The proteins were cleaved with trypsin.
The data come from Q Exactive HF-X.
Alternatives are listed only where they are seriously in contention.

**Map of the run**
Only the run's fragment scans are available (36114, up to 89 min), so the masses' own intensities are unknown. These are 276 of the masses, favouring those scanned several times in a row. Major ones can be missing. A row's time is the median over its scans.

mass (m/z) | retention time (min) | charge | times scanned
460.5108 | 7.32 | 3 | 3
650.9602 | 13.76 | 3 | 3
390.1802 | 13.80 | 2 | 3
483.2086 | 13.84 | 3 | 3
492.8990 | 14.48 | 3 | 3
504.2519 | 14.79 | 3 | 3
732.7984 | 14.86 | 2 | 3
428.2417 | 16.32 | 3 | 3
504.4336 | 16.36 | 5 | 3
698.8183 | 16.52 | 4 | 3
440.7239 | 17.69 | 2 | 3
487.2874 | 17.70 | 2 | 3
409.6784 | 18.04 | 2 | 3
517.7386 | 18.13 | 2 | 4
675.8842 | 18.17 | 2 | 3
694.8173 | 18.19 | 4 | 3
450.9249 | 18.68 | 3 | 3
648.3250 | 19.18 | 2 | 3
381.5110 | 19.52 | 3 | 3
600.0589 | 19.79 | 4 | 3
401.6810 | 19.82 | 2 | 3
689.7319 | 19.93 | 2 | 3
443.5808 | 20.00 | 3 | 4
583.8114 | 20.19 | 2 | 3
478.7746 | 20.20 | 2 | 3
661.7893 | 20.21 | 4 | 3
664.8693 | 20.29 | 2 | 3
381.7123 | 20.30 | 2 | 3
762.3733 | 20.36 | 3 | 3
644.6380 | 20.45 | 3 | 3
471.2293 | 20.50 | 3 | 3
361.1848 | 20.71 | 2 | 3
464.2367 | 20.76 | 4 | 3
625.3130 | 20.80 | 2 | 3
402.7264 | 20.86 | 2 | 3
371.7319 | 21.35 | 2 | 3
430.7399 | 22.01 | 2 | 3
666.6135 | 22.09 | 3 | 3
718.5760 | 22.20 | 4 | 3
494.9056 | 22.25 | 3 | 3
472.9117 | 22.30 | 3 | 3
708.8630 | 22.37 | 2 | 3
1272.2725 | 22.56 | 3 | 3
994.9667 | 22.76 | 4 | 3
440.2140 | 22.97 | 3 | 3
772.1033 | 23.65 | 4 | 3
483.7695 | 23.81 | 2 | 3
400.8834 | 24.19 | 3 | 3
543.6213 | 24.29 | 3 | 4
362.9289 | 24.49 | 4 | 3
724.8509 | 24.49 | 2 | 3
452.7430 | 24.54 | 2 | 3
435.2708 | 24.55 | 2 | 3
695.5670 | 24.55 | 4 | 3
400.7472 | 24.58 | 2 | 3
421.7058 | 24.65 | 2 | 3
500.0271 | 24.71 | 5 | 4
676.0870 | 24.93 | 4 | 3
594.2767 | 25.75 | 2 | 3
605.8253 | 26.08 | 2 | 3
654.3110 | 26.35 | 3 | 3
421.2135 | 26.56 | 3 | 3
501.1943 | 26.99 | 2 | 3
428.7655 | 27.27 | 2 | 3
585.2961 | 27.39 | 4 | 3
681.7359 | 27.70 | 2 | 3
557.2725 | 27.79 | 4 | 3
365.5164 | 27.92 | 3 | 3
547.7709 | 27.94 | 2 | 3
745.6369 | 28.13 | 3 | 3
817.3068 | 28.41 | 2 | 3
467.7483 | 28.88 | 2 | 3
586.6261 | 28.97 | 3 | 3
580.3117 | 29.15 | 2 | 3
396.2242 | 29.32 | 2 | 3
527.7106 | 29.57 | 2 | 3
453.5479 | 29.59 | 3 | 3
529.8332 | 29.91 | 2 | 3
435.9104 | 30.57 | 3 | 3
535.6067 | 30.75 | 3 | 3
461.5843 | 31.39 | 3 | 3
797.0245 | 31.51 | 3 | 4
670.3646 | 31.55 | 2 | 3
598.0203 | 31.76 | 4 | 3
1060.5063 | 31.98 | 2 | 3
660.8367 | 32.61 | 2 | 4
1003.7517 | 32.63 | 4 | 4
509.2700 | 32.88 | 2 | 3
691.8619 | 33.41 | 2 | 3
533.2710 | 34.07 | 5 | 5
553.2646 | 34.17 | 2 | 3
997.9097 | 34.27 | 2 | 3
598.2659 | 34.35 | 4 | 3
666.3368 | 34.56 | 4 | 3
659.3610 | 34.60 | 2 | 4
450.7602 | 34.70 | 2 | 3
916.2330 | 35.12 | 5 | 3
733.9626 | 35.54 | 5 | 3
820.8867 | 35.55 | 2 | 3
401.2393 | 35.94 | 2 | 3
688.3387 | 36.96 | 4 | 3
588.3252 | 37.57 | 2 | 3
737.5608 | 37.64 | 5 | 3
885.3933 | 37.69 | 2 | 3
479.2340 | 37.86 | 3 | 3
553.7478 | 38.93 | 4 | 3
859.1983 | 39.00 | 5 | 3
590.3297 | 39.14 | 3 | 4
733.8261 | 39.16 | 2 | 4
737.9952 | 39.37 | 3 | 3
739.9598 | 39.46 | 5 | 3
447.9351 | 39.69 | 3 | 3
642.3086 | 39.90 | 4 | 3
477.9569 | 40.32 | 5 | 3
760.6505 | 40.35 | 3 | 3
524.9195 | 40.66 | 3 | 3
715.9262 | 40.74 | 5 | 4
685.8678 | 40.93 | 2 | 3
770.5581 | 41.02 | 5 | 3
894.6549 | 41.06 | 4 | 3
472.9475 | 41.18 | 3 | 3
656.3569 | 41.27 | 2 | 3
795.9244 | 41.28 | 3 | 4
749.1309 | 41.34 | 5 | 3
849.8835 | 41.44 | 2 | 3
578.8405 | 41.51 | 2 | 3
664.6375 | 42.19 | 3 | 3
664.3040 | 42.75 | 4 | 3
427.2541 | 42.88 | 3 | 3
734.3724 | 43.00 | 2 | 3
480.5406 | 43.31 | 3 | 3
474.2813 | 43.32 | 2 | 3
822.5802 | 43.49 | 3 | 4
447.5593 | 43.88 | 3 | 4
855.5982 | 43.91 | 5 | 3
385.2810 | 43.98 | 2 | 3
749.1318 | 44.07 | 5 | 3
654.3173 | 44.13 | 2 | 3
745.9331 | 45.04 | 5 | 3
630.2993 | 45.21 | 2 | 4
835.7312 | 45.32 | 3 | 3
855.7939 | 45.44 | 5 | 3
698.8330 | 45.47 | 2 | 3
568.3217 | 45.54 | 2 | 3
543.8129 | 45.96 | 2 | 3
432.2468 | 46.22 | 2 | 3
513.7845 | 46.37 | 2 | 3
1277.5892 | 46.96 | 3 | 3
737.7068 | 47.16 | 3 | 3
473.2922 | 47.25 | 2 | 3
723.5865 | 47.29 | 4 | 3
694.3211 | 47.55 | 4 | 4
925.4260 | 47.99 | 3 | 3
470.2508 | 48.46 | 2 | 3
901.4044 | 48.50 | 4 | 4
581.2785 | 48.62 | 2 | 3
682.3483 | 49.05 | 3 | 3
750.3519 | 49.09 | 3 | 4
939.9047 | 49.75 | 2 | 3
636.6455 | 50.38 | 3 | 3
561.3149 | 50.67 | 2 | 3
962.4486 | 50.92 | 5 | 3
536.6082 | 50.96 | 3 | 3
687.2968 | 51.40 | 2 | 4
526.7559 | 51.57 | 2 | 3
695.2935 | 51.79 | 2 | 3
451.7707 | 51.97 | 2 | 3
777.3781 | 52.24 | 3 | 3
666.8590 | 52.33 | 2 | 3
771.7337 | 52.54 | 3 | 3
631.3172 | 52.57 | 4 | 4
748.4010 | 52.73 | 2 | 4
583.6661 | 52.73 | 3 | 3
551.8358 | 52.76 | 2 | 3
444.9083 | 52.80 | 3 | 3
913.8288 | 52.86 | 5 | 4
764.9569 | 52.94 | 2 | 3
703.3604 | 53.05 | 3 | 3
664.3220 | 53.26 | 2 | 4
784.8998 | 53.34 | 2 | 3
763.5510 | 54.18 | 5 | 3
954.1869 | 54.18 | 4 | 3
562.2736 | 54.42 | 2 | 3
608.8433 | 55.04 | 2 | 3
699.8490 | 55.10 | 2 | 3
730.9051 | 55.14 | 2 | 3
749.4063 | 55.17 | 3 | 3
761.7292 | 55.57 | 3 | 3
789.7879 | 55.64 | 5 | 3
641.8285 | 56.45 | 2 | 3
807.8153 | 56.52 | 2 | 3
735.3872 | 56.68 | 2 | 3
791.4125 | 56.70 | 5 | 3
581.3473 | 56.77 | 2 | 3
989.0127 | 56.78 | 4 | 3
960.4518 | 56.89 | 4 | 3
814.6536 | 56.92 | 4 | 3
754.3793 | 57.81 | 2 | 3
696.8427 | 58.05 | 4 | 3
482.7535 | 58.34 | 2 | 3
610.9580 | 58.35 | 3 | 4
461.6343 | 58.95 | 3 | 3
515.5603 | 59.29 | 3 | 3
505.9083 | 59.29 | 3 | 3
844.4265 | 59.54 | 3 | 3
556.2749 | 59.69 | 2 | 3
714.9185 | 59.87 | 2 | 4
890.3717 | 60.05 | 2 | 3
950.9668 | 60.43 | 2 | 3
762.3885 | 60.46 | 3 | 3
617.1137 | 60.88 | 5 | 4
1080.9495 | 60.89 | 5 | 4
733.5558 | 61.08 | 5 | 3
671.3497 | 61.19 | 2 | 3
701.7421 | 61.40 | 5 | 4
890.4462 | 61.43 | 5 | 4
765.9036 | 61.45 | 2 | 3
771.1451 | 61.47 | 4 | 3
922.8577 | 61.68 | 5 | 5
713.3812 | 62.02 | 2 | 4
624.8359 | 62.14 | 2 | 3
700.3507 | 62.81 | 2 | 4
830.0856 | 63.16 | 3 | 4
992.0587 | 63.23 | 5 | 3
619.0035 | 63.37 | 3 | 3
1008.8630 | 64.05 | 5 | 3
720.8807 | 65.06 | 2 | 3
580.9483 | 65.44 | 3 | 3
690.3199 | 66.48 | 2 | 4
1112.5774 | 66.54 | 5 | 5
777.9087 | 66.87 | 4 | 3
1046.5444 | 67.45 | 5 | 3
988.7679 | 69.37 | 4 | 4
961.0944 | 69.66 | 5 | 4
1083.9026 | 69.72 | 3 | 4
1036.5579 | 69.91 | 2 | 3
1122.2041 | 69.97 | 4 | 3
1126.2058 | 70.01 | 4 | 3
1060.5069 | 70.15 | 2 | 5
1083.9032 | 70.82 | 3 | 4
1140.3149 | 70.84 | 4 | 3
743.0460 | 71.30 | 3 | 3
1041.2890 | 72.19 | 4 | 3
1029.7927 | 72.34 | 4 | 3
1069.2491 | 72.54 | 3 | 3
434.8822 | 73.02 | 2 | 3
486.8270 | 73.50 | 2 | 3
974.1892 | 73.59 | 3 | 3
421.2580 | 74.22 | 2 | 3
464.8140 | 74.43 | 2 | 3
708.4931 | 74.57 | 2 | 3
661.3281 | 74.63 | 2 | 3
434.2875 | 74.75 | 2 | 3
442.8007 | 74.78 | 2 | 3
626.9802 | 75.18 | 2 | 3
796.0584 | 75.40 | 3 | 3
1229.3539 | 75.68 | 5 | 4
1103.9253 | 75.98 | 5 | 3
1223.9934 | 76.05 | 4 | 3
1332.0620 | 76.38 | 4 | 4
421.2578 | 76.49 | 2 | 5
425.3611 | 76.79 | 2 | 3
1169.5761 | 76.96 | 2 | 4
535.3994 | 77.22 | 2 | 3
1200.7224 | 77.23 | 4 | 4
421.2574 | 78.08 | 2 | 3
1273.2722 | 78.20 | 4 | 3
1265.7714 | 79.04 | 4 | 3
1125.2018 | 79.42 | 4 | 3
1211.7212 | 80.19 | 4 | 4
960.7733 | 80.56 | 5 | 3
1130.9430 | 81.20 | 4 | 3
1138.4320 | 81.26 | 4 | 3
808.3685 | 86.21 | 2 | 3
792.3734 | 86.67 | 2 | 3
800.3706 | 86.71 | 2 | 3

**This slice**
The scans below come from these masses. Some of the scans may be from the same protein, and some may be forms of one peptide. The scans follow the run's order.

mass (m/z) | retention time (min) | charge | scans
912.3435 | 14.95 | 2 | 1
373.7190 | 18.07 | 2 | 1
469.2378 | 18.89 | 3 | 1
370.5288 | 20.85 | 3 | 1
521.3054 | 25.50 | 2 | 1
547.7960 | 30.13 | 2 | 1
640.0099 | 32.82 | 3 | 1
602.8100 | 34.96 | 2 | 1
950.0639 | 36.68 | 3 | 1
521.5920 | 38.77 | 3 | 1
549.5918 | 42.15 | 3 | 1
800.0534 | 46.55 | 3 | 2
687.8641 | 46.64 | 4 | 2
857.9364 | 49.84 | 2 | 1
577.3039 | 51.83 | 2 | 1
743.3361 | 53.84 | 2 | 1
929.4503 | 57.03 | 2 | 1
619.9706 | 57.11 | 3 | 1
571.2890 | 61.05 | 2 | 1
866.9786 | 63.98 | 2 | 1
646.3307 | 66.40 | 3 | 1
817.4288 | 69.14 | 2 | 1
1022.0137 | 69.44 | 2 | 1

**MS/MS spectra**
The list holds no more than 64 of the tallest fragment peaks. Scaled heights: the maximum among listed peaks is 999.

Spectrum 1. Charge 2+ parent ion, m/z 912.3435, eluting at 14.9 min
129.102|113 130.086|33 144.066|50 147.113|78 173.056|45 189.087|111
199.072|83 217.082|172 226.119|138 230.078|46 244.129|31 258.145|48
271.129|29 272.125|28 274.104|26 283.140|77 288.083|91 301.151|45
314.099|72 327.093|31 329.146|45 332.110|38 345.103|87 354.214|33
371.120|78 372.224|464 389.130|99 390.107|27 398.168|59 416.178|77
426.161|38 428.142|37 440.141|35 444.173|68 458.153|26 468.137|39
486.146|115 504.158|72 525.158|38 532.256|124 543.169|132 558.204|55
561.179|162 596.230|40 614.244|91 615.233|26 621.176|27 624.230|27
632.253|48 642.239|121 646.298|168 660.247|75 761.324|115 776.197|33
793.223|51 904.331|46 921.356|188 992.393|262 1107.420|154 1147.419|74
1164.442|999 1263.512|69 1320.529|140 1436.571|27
Sequence: DTDGDGVGDAC[Carbamidomethyl]DNC[Carbamidomethyl]PQK (confident, 99%)
Ion assignments:
129.102: y1-H2O
130.086: y1-NH3
147.113: y1
173.056: int(DG)
189.087: a2
199.072: b2-H2O
217.082: b2
226.119: int(PQ)
230.078: int(DN)
258.145: y2-NH3
272.125: int(DGV)
274.104: int(TDG)
288.083: int(DGD)
314.099: b3-H2O
329.146: int(GDGV)
332.110: b3
345.103: int(DGDG)
354.214: y3-H2O
371.120: b4-H2O
372.224: y3
389.130: b4
390.107: int(C[Carbamidomethyl]DN)
486.146: b5-H2O
504.158: b5
532.256: y4
543.169: b6-H2O
561.179: b6
632.253: y11^2
642.239: b7-H2O
646.298: y5
660.247: b7
761.324: y6
904.331: y7-NH3
921.356: y7
992.393: y8
1107.420: y9
1147.419: y10-NH3
1164.442: y10
1263.512: y11
1320.529: y12

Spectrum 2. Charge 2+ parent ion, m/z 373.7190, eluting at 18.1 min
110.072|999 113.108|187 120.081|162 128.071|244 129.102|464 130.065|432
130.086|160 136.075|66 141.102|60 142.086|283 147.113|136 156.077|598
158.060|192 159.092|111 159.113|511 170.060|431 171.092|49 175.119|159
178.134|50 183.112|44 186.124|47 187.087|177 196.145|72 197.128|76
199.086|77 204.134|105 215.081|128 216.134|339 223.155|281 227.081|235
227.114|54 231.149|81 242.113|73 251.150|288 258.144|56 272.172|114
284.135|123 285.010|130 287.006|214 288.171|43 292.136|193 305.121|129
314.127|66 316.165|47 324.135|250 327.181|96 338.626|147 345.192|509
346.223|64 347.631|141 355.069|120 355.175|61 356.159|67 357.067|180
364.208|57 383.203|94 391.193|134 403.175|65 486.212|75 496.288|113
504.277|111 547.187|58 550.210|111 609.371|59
Sequence: HLLVGAH (confident, 99%)
Ion assignments:
110.072: H immonium
156.077: y1
223.155: a2
227.114: y2
251.150: b2
284.135: y3
346.223: b3-H2O
383.203: y4
496.288: y5
609.371: y6

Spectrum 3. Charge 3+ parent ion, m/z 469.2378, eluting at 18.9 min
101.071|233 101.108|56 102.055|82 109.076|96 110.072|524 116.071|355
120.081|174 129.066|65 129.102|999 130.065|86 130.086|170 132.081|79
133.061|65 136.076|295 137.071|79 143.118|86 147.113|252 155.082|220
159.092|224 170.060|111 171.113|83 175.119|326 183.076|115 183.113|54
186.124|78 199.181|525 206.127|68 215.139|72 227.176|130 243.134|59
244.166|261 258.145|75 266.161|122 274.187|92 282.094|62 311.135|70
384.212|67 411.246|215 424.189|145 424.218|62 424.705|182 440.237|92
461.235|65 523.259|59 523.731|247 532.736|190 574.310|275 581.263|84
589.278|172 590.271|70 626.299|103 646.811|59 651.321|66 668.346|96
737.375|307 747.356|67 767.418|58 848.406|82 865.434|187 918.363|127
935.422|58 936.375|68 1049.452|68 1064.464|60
Sequence: QAQNVQYYHVR (confident, 99%)
Ion assignments:
101.071: a1
110.072: H immonium
136.076: Y immonium
175.119: y1
183.076: b2-NH3
206.127: y3^2
274.187: y2
311.135: b3-NH3
411.246: y3
424.705: y6-NH3^2
523.259: b5-H2O
574.310: y4
651.321: b6-H2O
737.375: y5
848.406: y6-NH3
865.434: y6

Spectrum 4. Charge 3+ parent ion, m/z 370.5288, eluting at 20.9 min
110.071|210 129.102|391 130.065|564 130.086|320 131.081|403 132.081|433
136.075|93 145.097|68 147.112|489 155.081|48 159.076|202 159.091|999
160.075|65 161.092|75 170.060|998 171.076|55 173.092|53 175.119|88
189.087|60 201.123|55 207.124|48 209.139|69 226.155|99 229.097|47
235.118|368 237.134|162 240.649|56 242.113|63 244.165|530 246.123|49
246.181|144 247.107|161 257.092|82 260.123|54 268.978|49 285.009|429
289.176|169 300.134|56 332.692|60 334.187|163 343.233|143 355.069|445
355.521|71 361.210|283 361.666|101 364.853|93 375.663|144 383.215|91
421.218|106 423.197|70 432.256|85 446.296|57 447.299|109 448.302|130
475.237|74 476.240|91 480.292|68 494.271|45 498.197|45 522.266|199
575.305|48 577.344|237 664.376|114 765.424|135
Sequence: WSATSPHVPK (confident, 99%)
Ion assignments:
110.071: H immonium
129.102: y1-H2O
130.086: y1-NH3
147.112: y1
159.091: W immonium
226.155: y2-H2O
240.649: y4^2
242.113: int(SAT-H2O)
244.165: y2
246.123: a2
260.123: int(SAT)
289.176: y5^2
332.692: y6^2
334.187: int(PHV)
343.233: y3
364.853: precursor-NH3^3
383.215: y7^2
421.218: int(SPHV)
423.197: int(TSPH)
480.292: y4
577.344: y5
664.376: y6
765.424: y7

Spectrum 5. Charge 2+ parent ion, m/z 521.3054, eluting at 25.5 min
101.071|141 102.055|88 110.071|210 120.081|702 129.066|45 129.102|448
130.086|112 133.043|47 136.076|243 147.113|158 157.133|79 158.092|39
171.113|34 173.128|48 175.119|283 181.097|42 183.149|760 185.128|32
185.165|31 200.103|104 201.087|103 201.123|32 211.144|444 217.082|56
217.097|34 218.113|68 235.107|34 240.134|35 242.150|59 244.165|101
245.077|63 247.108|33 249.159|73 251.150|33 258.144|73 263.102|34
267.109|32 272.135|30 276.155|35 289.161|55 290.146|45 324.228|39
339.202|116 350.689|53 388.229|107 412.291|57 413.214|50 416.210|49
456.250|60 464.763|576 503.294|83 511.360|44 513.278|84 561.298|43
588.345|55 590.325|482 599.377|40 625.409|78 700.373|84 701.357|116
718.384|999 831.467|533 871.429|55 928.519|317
Sequence: IPIQSSLQR (confident, 99%)
Ion assignments:
101.071: Q immonium
158.092: y1-NH3
173.128: int(SL-CO)
175.119: y1
183.149: a2
201.123: int(SL)
211.144: b2
242.150: int(IQ)
324.228: b3
339.202: int(PIQ)
350.689: y6-H2O^2
456.250: y8-NH3^2
464.763: y8^2
503.294: y4
590.325: y5
700.373: y6-H2O
701.357: y6-NH3
718.384: y6
831.467: y7
928.519: y8

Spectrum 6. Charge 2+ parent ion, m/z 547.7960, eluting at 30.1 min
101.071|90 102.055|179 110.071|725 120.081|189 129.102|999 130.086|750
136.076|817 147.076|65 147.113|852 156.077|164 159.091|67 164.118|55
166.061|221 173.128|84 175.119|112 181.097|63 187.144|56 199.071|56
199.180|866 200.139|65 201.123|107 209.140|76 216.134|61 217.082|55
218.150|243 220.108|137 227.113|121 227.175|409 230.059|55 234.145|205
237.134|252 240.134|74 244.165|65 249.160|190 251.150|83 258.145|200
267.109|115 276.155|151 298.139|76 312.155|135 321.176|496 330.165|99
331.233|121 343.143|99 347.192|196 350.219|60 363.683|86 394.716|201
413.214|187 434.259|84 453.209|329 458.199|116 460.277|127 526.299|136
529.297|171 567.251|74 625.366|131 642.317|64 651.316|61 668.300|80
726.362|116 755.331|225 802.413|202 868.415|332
Sequence: LILSTNPEAH (confident, 99%)
Ion assignments:
102.055: E immonium
110.071: H immonium
156.077: y1
199.180: a2
227.113: y2
227.175: b2
298.139: int(PEA)
453.209: y4
567.251: y5
668.300: y6
755.331: y7
868.415: y8

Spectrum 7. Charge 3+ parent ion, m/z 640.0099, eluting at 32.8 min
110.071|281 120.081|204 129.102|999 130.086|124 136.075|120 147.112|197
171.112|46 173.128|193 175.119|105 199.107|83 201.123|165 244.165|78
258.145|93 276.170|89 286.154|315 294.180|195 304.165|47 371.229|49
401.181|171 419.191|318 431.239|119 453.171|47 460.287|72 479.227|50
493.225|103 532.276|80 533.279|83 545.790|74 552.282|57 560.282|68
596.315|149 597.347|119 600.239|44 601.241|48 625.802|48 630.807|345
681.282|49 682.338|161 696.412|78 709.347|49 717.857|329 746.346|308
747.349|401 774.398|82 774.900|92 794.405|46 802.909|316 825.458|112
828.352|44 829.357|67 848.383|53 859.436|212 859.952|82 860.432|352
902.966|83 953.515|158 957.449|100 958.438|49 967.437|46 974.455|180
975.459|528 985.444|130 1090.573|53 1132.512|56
Sequence: LSLGLAGDTHQEVHTALR (confident, 99%)
Ion assignments:
110.071: H immonium
173.128: a2
175.119: y1
201.123: b2
258.145: int(SLG)
371.229: b4
460.287: y4
545.790: y9^2
596.315: y10^2
597.347: y5
682.338: y12^2
696.412: y6
709.347: y13-NH3^2
717.857: y13^2
774.398: y14^2
774.900: y14^2 isotope
802.909: y15^2
825.458: y7
902.966: y17^2
953.515: y8
1090.573: y9

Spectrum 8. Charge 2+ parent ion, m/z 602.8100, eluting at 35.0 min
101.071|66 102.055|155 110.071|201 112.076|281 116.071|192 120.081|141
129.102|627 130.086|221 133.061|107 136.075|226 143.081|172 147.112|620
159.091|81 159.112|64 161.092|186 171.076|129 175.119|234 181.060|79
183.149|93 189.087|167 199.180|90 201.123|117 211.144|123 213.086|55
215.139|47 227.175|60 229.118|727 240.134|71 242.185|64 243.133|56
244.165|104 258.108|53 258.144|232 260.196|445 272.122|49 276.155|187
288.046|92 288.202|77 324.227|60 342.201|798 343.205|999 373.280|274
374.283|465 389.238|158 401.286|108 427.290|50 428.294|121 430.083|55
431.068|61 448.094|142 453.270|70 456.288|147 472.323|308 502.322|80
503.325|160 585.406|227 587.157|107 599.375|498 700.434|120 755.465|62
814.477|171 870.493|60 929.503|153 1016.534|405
Sequence: STSDNDIALLR (confident, 99%)
Ion assignments:
161.092: a2
171.076: b2-H2O
175.119: y1
189.087: b2
258.108: b3-H2O
288.202: y2
401.286: y3
472.323: y4
585.406: y5
700.434: y6
814.477: y7
929.503: y8
1016.534: y9

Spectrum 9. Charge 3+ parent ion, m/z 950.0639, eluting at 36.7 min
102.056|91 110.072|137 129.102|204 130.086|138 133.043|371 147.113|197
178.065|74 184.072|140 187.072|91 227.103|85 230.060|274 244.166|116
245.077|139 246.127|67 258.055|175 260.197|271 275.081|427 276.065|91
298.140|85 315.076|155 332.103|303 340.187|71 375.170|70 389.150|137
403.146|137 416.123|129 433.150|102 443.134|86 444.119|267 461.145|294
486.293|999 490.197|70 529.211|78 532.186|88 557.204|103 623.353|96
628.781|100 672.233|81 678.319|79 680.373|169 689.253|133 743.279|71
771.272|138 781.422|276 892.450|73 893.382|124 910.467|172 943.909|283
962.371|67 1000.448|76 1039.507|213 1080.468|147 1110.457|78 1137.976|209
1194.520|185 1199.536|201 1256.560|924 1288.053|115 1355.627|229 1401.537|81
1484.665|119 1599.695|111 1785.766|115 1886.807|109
Sequence: C[Carbamidomethyl]NGELDC[Carbamidomethyl]ITGEDEVGC[Carbamidomethyl]EETGHPEIK (confident, 99%)
Ion assignments:
102.056: E immonium
110.072: H immonium
129.102: y1-H2O
130.086: y1-NH3
133.043: a1
147.113: y1
187.072: int(GE)
227.103: int(PE)
245.077: int(ED)
258.055: b2-NH3
260.197: y2
275.081: b2
276.065: int(DC[Carbamidomethyl])
315.076: b3-NH3
332.103: b3
340.187: int(PEI)
375.170: int(C[Carbamidomethyl]IT)
389.150: int(LDC[Carbamidomethyl])
403.146: int(TGED)
433.150: a4
443.134: b4-H2O
444.119: b4-NH3
461.145: b4
486.293: y4
490.197: int(DC[Carbamidomethyl]IT)
557.204: b5-NH3
623.353: y5
628.781: y11^2
672.233: b6-NH3
678.319: y12^2
680.373: y6
689.253: b6
781.422: y7
892.450: y8-H2O
893.382: y16^2
910.467: y8
943.909: y17^2
962.371: b8
1000.448: y18^2
1039.507: y9
1080.468: y19^2
1137.976: y20^2
1194.520: y21^2
1199.536: y10
1256.560: y11
1355.627: y12
1484.665: y13
1599.695: y14
1785.766: y16
1886.807: y17

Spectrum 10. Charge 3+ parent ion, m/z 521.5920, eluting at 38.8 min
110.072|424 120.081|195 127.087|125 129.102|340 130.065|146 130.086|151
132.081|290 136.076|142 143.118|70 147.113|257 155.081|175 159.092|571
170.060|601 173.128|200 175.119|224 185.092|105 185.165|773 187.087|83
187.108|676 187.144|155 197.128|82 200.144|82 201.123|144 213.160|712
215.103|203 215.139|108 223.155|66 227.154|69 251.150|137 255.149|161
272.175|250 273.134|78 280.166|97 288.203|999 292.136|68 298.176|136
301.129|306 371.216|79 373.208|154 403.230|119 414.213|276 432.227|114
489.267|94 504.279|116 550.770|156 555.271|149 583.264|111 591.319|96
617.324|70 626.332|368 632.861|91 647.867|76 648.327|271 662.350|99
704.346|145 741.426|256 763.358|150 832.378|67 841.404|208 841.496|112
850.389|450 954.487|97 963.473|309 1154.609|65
Sequence: WIYHLSDGSTDLR (confident, 99%)
Ion assignments:
110.072: H immonium
136.076: Y immonium
159.092: W immonium
175.119: y1
272.175: a2
288.203: y2
403.230: y3
414.213: int(IYH)
504.279: y4
550.770: y10^2
648.327: y6
763.358: y7
832.378: y8-H2O
850.389: y8
963.473: y9

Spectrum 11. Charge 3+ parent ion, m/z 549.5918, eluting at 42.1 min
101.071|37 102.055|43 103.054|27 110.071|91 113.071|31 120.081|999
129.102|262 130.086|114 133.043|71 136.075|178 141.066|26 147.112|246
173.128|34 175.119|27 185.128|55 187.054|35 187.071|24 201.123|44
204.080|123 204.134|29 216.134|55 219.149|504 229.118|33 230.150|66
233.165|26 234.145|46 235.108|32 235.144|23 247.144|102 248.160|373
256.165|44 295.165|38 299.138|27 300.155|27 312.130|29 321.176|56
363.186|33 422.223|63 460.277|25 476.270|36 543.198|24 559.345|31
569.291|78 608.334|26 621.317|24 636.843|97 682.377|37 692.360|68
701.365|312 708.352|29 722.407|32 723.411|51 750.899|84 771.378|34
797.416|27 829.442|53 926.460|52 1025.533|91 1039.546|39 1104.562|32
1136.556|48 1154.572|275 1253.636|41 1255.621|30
Sequence: C[Carbamidomethyl]ASSHFQFLFTSSK (confident, 99%)
Ion assignments:
101.071: Q immonium
110.071: H immonium
120.081: F immonium
129.102: y1-H2O
130.086: y1-NH3
133.043: a1
147.112: y1
204.080: a2
216.134: y2-H2O
234.145: y2
312.130: int(SSH)
321.176: y3
422.223: y4
543.198: b5
569.291: y5
621.317: y10^2
682.377: y6
708.352: y12^2
829.442: y7
1104.562: y9

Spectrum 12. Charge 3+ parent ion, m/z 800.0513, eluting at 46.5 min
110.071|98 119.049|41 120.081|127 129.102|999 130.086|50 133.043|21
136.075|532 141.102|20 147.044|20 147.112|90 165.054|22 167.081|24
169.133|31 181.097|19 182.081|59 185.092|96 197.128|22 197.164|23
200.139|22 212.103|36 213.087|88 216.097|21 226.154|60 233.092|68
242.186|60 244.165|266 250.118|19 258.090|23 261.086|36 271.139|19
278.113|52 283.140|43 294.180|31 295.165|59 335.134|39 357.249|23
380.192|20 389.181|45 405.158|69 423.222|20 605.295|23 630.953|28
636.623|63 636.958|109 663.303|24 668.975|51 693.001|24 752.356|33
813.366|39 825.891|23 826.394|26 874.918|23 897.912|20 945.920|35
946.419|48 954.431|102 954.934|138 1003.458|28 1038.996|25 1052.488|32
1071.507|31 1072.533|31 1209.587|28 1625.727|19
Sequence: C[Carbamidomethyl]PFPSRPDNGFVNHPANPVLY (likely, 80%)
Ion assignments:
110.071: H immonium
120.081: F immonium
133.043: a1
136.075: Y immonium
182.081: y1
258.090: b2
283.140: int(PAN)
295.165: y2
380.192: int(PANP)
405.158: b3
813.366: b14^2
945.920: b17-NH3^2
946.419: b17-NH3^2 isotope
954.431: b17^2
954.934: b17^2 isotope
1052.488: b19^2
1625.727: b14

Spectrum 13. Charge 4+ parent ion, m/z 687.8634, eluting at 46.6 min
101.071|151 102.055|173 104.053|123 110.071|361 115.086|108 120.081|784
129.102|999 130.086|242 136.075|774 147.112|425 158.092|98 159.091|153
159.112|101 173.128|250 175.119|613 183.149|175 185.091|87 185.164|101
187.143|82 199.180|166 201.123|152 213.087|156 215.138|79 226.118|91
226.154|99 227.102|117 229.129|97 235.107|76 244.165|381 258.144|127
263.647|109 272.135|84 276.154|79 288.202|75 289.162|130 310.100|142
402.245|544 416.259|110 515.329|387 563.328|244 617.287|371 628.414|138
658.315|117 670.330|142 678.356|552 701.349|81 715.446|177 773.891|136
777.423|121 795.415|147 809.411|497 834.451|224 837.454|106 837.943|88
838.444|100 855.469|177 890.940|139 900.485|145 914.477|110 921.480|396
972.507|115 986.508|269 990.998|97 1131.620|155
Sequence: VLRPGSSASLTC[Cysteinyl]VAPLSGVDFQLRR (unlikely, 35%)
Ion assignments:
101.071: Q immonium
120.081: F immonium
158.092: y1-NH3
175.119: y1
185.164: a2
834.451: y6
837.454: b9-H2O
838.444: b9-NH3
855.469: b9
890.940: y15^2
990.998: y17^2

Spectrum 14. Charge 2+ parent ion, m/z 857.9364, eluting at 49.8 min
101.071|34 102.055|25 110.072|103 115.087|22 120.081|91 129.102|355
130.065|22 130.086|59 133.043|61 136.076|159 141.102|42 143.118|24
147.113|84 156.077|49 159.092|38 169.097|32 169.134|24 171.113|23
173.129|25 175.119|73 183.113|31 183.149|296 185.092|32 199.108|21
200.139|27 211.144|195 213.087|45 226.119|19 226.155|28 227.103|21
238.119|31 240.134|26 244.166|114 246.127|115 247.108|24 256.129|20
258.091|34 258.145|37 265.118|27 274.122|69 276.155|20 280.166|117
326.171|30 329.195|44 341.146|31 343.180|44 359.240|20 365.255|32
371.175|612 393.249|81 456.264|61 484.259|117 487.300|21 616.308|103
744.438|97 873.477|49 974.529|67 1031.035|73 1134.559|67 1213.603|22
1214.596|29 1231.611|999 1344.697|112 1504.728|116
Sequence: PIC[Carbamidomethyl]LPC[Carbamidomethyl]TEGSIQALR (confident, 99%)
Ion assignments:
101.071: Q immonium
102.055: E immonium
133.043: C(cam) immonium
175.119: y1
183.149: a2
211.144: b2
240.134: int(GSI-H2O)
246.127: int(IC[Carbamidomethyl]-CO)
258.091: int(PC[Carbamidomethyl])
258.145: int(GSI)
274.122: int(IC[Carbamidomethyl])
343.180: a3
359.240: y3
371.175: b3
456.264: a4
484.259: b4
487.300: y4
616.308: y11^2
744.438: y7
873.477: y8
974.529: y9
1134.559: y10
1213.603: y11-H2O
1214.596: y11-H2O isotope
1231.611: y11
1344.697: y12
1504.728: y13

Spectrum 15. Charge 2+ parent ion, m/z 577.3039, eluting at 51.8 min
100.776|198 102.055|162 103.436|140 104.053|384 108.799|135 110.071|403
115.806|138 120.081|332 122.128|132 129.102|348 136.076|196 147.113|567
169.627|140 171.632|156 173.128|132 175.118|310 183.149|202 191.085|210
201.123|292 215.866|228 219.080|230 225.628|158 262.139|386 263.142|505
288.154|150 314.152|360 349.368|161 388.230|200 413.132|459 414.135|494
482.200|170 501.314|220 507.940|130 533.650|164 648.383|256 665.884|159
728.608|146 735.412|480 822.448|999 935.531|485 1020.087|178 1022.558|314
Sequence: MSLSSFIVNR (confident, 99%)
Ion assignments:
104.053: M immonium
120.081: F immonium
173.128: int(SL-CO)
175.118: y1
191.085: a2
201.123: int(SL)
219.080: b2
288.154: int(SLS)
314.152: b3-H2O
388.230: y3
501.314: y4
648.383: y5
735.412: y6
822.448: y7
935.531: y8
1022.558: y9

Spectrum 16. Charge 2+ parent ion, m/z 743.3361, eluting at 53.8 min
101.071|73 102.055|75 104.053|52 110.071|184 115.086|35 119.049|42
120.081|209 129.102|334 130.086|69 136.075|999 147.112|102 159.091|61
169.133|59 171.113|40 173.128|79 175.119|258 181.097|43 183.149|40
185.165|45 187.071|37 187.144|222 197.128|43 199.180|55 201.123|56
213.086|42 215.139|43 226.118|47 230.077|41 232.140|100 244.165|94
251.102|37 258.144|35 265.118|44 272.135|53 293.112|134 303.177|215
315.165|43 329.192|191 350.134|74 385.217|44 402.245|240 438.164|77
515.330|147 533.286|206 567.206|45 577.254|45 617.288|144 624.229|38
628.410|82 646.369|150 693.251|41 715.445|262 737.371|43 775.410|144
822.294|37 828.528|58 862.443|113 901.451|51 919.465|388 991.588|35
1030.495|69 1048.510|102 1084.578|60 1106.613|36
Sequence: [Gln->pyro-Glu]-QYYEGSEIMVAGR (confident, 99%)
Ion assignments:
101.071: Q immonium
102.055: E immonium
104.053: M immonium
136.075: Y immonium
171.113: int(VA)
175.119: y1
187.071: int(EG)
232.140: y2
265.118: int(YE-CO)
293.112: int(YE)
303.177: y3
350.134: int(YEG)
385.217: y4-NH3
402.245: y4
438.164: b3
533.286: y5
567.206: b4
624.229: b5
646.369: y6
693.251: b6-H2O
775.410: y7
822.294: b7-H2O
862.443: y8
901.451: y9-H2O
919.465: y9
1030.495: y10-H2O
1048.510: y10

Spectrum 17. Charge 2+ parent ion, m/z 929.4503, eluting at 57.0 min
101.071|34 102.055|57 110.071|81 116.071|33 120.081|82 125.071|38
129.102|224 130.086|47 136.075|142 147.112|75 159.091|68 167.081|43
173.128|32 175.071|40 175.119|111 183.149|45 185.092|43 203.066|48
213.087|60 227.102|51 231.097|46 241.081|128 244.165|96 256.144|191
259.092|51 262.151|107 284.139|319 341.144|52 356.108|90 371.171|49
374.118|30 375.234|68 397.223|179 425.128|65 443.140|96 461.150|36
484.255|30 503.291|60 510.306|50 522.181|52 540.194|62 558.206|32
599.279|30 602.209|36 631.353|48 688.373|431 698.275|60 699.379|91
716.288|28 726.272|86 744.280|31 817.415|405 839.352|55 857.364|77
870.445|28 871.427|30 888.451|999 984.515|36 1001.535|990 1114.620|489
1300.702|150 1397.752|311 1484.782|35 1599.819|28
Sequence: EEDSPWLLAEGQQLSR (confident, 99%)
Ion assignments:
101.071: Q immonium
102.055: a1
159.091: W immonium
167.081: int(SP-H2O)
175.071: int(DS-CO)
175.119: y1
185.092: int(SP)
203.066: int(DS)
231.097: a2
241.081: b2-H2O
256.144: int(PW-CO)
259.092: b2
262.151: y2
284.139: int(PW)
356.108: b3-H2O
371.171: int(SPW)
374.118: b3
375.234: y3
397.223: int(PWL)
443.140: b4-H2O
461.150: b4
484.255: int(SPWL)
503.291: y4
510.306: int(PWLL)
540.194: b5-H2O
558.206: b5
631.353: y5
688.373: y6
699.379: y12^2
716.288: a6
726.272: b6-H2O
744.280: b6
817.415: y7
839.352: b7-H2O
857.364: b7
870.445: y8-H2O
871.427: y8-NH3
888.451: y8
984.515: y9-NH3
1001.535: y9
1114.620: y10
1300.702: y11
1397.752: y12
1484.782: y13
1599.819: y14

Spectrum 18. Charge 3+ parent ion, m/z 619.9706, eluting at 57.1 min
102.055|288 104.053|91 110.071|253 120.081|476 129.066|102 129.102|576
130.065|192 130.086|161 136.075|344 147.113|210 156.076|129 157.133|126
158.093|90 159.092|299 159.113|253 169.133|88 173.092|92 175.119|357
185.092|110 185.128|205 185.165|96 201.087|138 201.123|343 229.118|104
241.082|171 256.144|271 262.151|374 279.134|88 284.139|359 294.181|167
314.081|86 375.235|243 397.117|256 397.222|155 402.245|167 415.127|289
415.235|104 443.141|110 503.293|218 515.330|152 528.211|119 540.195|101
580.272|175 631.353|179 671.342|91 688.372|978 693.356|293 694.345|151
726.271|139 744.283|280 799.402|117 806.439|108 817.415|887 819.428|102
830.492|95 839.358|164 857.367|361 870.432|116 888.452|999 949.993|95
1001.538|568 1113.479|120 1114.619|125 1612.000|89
The same neutral mass as scan 17, at another charge and at about the same time. Shared peaks include that scan's y3, y4, y5, y6, y7, y8, y9 and y10.
Sequence: EEDSPWLLAEGQQLSR (confident, 99%)
Ion assignments:
102.055: a1
157.133: int(LA-CO)
158.093: y1-NH3
159.092: W immonium
173.092: int(AE-CO)
175.119: y1
185.092: int(SP)
185.128: int(LA)
201.087: int(AE)
201.123: int(LS)
241.082: b2-H2O
256.144: int(PW-CO)
262.151: y2
284.139: int(PW)
375.235: y3
397.222: int(PWL)
443.141: b4-H2O
503.293: y4
540.195: b5-H2O
631.353: y5
671.342: y6-NH3
688.372: y6
726.271: b6-H2O
744.283: b6
799.402: y7-H2O
817.415: y7
839.358: b7-H2O
857.367: b7
888.452: y8
1001.538: y9
1114.619: y10

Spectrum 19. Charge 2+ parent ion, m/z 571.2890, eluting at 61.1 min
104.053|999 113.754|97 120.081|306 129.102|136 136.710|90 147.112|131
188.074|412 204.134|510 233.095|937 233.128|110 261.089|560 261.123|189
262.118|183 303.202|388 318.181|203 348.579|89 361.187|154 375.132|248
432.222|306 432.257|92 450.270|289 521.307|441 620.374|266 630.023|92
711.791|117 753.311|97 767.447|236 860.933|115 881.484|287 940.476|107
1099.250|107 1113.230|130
Sequence: MENFVAFVGK (confident, 99%)
Ion assignments:
104.053: M immonium
120.081: F immonium
129.102: y1-H2O
147.112: y1
204.134: y2
233.095: a2
261.089: b2
262.118: int(NF)
303.202: y3
318.181: int(FVA)
361.187: int(NFV)
375.132: b3
432.222: int(NFVA)
432.257: y4-H2O
450.270: y4
521.307: y5
620.374: y6
767.447: y7
881.484: y8

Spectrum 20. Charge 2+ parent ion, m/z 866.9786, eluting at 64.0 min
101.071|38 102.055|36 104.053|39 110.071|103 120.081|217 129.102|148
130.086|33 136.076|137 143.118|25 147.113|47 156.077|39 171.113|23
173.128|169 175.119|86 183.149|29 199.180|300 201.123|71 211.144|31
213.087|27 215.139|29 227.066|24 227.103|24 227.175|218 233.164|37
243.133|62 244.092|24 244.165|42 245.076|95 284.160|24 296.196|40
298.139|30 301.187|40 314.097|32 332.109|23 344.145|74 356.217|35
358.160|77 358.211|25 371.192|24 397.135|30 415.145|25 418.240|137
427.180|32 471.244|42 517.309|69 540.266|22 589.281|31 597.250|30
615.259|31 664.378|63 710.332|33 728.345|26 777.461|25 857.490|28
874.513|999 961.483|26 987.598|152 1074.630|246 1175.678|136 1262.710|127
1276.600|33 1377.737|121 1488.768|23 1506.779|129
Sequence: ILEDSTSLPLFVGSVR (confident, 99%)
Ion assignments:
102.055: E immonium
120.081: F immonium
173.128: int(SL-CO)
175.119: y1
183.149: int(LP-CO)
199.180: a2
201.123: int(SL)
211.144: int(LP)
215.139: int(LE-CO)
227.066: int(ED-H2O)
227.175: b2
243.133: int(LE)
245.076: int(ED)
314.097: int(EDS-H2O)
332.109: int(EDS)
356.217: b3
358.160: int(LED)
358.211: int(PLF)
418.240: y4
471.244: b4
517.309: y5
540.266: b5-H2O
664.378: y6
728.345: b7-H2O
777.461: y7
857.490: y8-NH3
874.513: y8
987.598: y9
1074.630: y10
1175.678: y11
1262.710: y12
1377.737: y13
1488.768: y14-H2O
1506.779: y14

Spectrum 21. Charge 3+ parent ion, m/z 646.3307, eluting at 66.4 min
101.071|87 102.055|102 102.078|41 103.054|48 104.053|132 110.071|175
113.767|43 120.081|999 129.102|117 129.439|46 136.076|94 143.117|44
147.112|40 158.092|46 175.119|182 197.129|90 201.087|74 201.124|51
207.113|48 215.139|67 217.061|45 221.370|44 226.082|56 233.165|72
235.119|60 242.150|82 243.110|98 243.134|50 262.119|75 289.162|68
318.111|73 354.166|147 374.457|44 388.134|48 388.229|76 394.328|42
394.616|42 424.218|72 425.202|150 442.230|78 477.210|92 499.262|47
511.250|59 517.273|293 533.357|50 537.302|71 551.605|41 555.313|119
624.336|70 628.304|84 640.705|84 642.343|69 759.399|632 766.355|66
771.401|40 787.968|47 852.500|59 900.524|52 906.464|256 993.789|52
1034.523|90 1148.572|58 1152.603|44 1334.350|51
Sequence: QLEALSFNQFLEEVNR (confident, 99%)
Ion assignments:
101.071: a1
102.055: E immonium
120.081: F immonium
158.092: y1-NH3
175.119: y1
201.087: int(EA)
201.124: int(LS)
215.139: int(LE-CO)
242.150: b2
243.110: int(NQ)
243.134: int(LE)
262.119: int(FN)
289.162: y2
354.166: b3-NH3
388.229: y3
424.218: b4-H2O
425.202: b4-NH3
442.230: b4
477.210: int(SFNQ)
499.262: y4-H2O
517.273: y4
537.302: b5-H2O
555.313: b5
624.336: b6-H2O
628.304: y5-H2O
642.343: b6
759.399: y6
771.401: b7-H2O
906.464: y7
1034.523: y8
1148.572: y9

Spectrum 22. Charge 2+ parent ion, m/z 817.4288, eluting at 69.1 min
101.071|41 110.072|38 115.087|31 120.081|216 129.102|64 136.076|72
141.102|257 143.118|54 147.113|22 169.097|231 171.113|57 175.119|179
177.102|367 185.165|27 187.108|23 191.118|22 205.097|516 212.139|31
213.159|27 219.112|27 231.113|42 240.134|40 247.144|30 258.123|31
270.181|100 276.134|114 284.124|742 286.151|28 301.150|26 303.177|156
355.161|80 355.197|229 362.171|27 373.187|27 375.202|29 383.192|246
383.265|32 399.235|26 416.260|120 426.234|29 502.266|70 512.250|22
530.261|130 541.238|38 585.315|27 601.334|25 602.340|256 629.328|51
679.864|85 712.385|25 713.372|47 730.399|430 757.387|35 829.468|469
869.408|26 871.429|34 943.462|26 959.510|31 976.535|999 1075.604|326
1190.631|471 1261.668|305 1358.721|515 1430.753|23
Sequence: GFAPADVFVQWLQR (confident, 99%)
Ion assignments:
101.071: Q immonium
120.081: F immonium
141.102: int(AP-CO)
169.097: int(AP)
175.119: y1
177.102: a2
191.118: int(FA-CO)
205.097: b2
219.112: int(FA)
240.134: int(APA)
247.144: int(VF)
258.123: b3-H2O
276.134: b3
284.124: int(PAD)
286.151: y2-NH3
303.177: y2
355.161: int(APAD)
362.171: int(DVF)
373.187: b4
375.202: int(FVQ)
383.192: int(PADV)
399.235: y3-NH3
416.260: y3
530.261: int(PADVF)
541.238: b6-H2O
585.315: y4-NH3
602.340: y4
629.328: int(PADVFV)
679.864: y11^2
713.372: y5-NH3
730.399: y5
829.468: y6
959.510: y7-NH3
976.535: y7
1075.604: y8
1190.631: y9
1261.668: y10
1358.721: y11

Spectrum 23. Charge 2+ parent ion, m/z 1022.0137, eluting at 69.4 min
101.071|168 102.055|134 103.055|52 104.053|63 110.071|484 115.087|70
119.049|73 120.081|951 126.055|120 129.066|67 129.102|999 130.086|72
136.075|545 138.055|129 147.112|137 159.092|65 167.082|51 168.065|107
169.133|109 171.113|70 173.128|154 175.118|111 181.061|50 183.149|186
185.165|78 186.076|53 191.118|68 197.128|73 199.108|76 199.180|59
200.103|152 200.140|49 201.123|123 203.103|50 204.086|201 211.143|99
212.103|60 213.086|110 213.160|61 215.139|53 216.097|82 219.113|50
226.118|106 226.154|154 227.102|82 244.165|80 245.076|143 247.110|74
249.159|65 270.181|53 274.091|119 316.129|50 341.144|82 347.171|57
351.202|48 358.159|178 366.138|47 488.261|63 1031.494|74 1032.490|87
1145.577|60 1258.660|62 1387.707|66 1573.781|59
Sequence: EDLIWELLSQAQEHFGK (probable, 90%)
Ion assignments:
101.071: Q immonium
102.055: a1
110.071: H immonium
120.081: F immonium
129.102: y1-H2O
130.086: y1-NH3
147.112: y1
159.092: W immonium
245.076: b2
351.202: y3
358.159: b3
488.261: y4
1031.494: y9
1032.490: y9 isotope

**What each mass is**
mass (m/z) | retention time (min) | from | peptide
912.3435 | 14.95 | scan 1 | DTDGDGVGDAC[Carbamidomethyl]DNC[Carbamidomethyl]PQK
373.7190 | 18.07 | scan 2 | HLLVGAH
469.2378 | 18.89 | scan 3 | QAQNVQYYHVR
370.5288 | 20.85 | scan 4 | WSATSPHVPK
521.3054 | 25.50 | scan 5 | IPIQSSLQR
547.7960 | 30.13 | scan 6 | LILSTNPEAH
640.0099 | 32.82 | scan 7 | LSLGLAGDTHQEVHTALR
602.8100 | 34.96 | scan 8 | STSDNDIALLR
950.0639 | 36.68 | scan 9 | C[Carbamidomethyl]NGELDC[Carbamidomethyl]ITGEDEVGC[Carbamidomethyl]EETGHPEIK
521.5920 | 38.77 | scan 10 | WIYHLSDGSTDLR
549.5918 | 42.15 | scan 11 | C[Carbamidomethyl]ASSHFQFLFTSSK
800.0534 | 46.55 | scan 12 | C[Carbamidomethyl]PFPSRPDNGFVNHPANPVLY (uncertain)
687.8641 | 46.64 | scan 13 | VLRPGSSASLTC[Cysteinyl]VAPLSGVDFQLRR (only a guess)
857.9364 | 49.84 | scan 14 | PIC[Carbamidomethyl]LPC[Carbamidomethyl]TEGSIQALR
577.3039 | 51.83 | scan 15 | MSLSSFIVNR
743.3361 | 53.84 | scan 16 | [Gln->pyro-Glu]-QYYEGSEIMVAGR
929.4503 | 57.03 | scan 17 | EEDSPWLLAEGQQLSR
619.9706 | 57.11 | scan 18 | EEDSPWLLAEGQQLSR
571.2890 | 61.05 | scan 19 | MENFVAFVGK
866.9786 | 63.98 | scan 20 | ILEDSTSLPLFVGSVR
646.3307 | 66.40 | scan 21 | QLEALSFNQFLEEVNR
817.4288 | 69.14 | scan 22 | GFAPADVFVQWLQR
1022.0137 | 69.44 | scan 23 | EDLIWELLSQAQEHFGK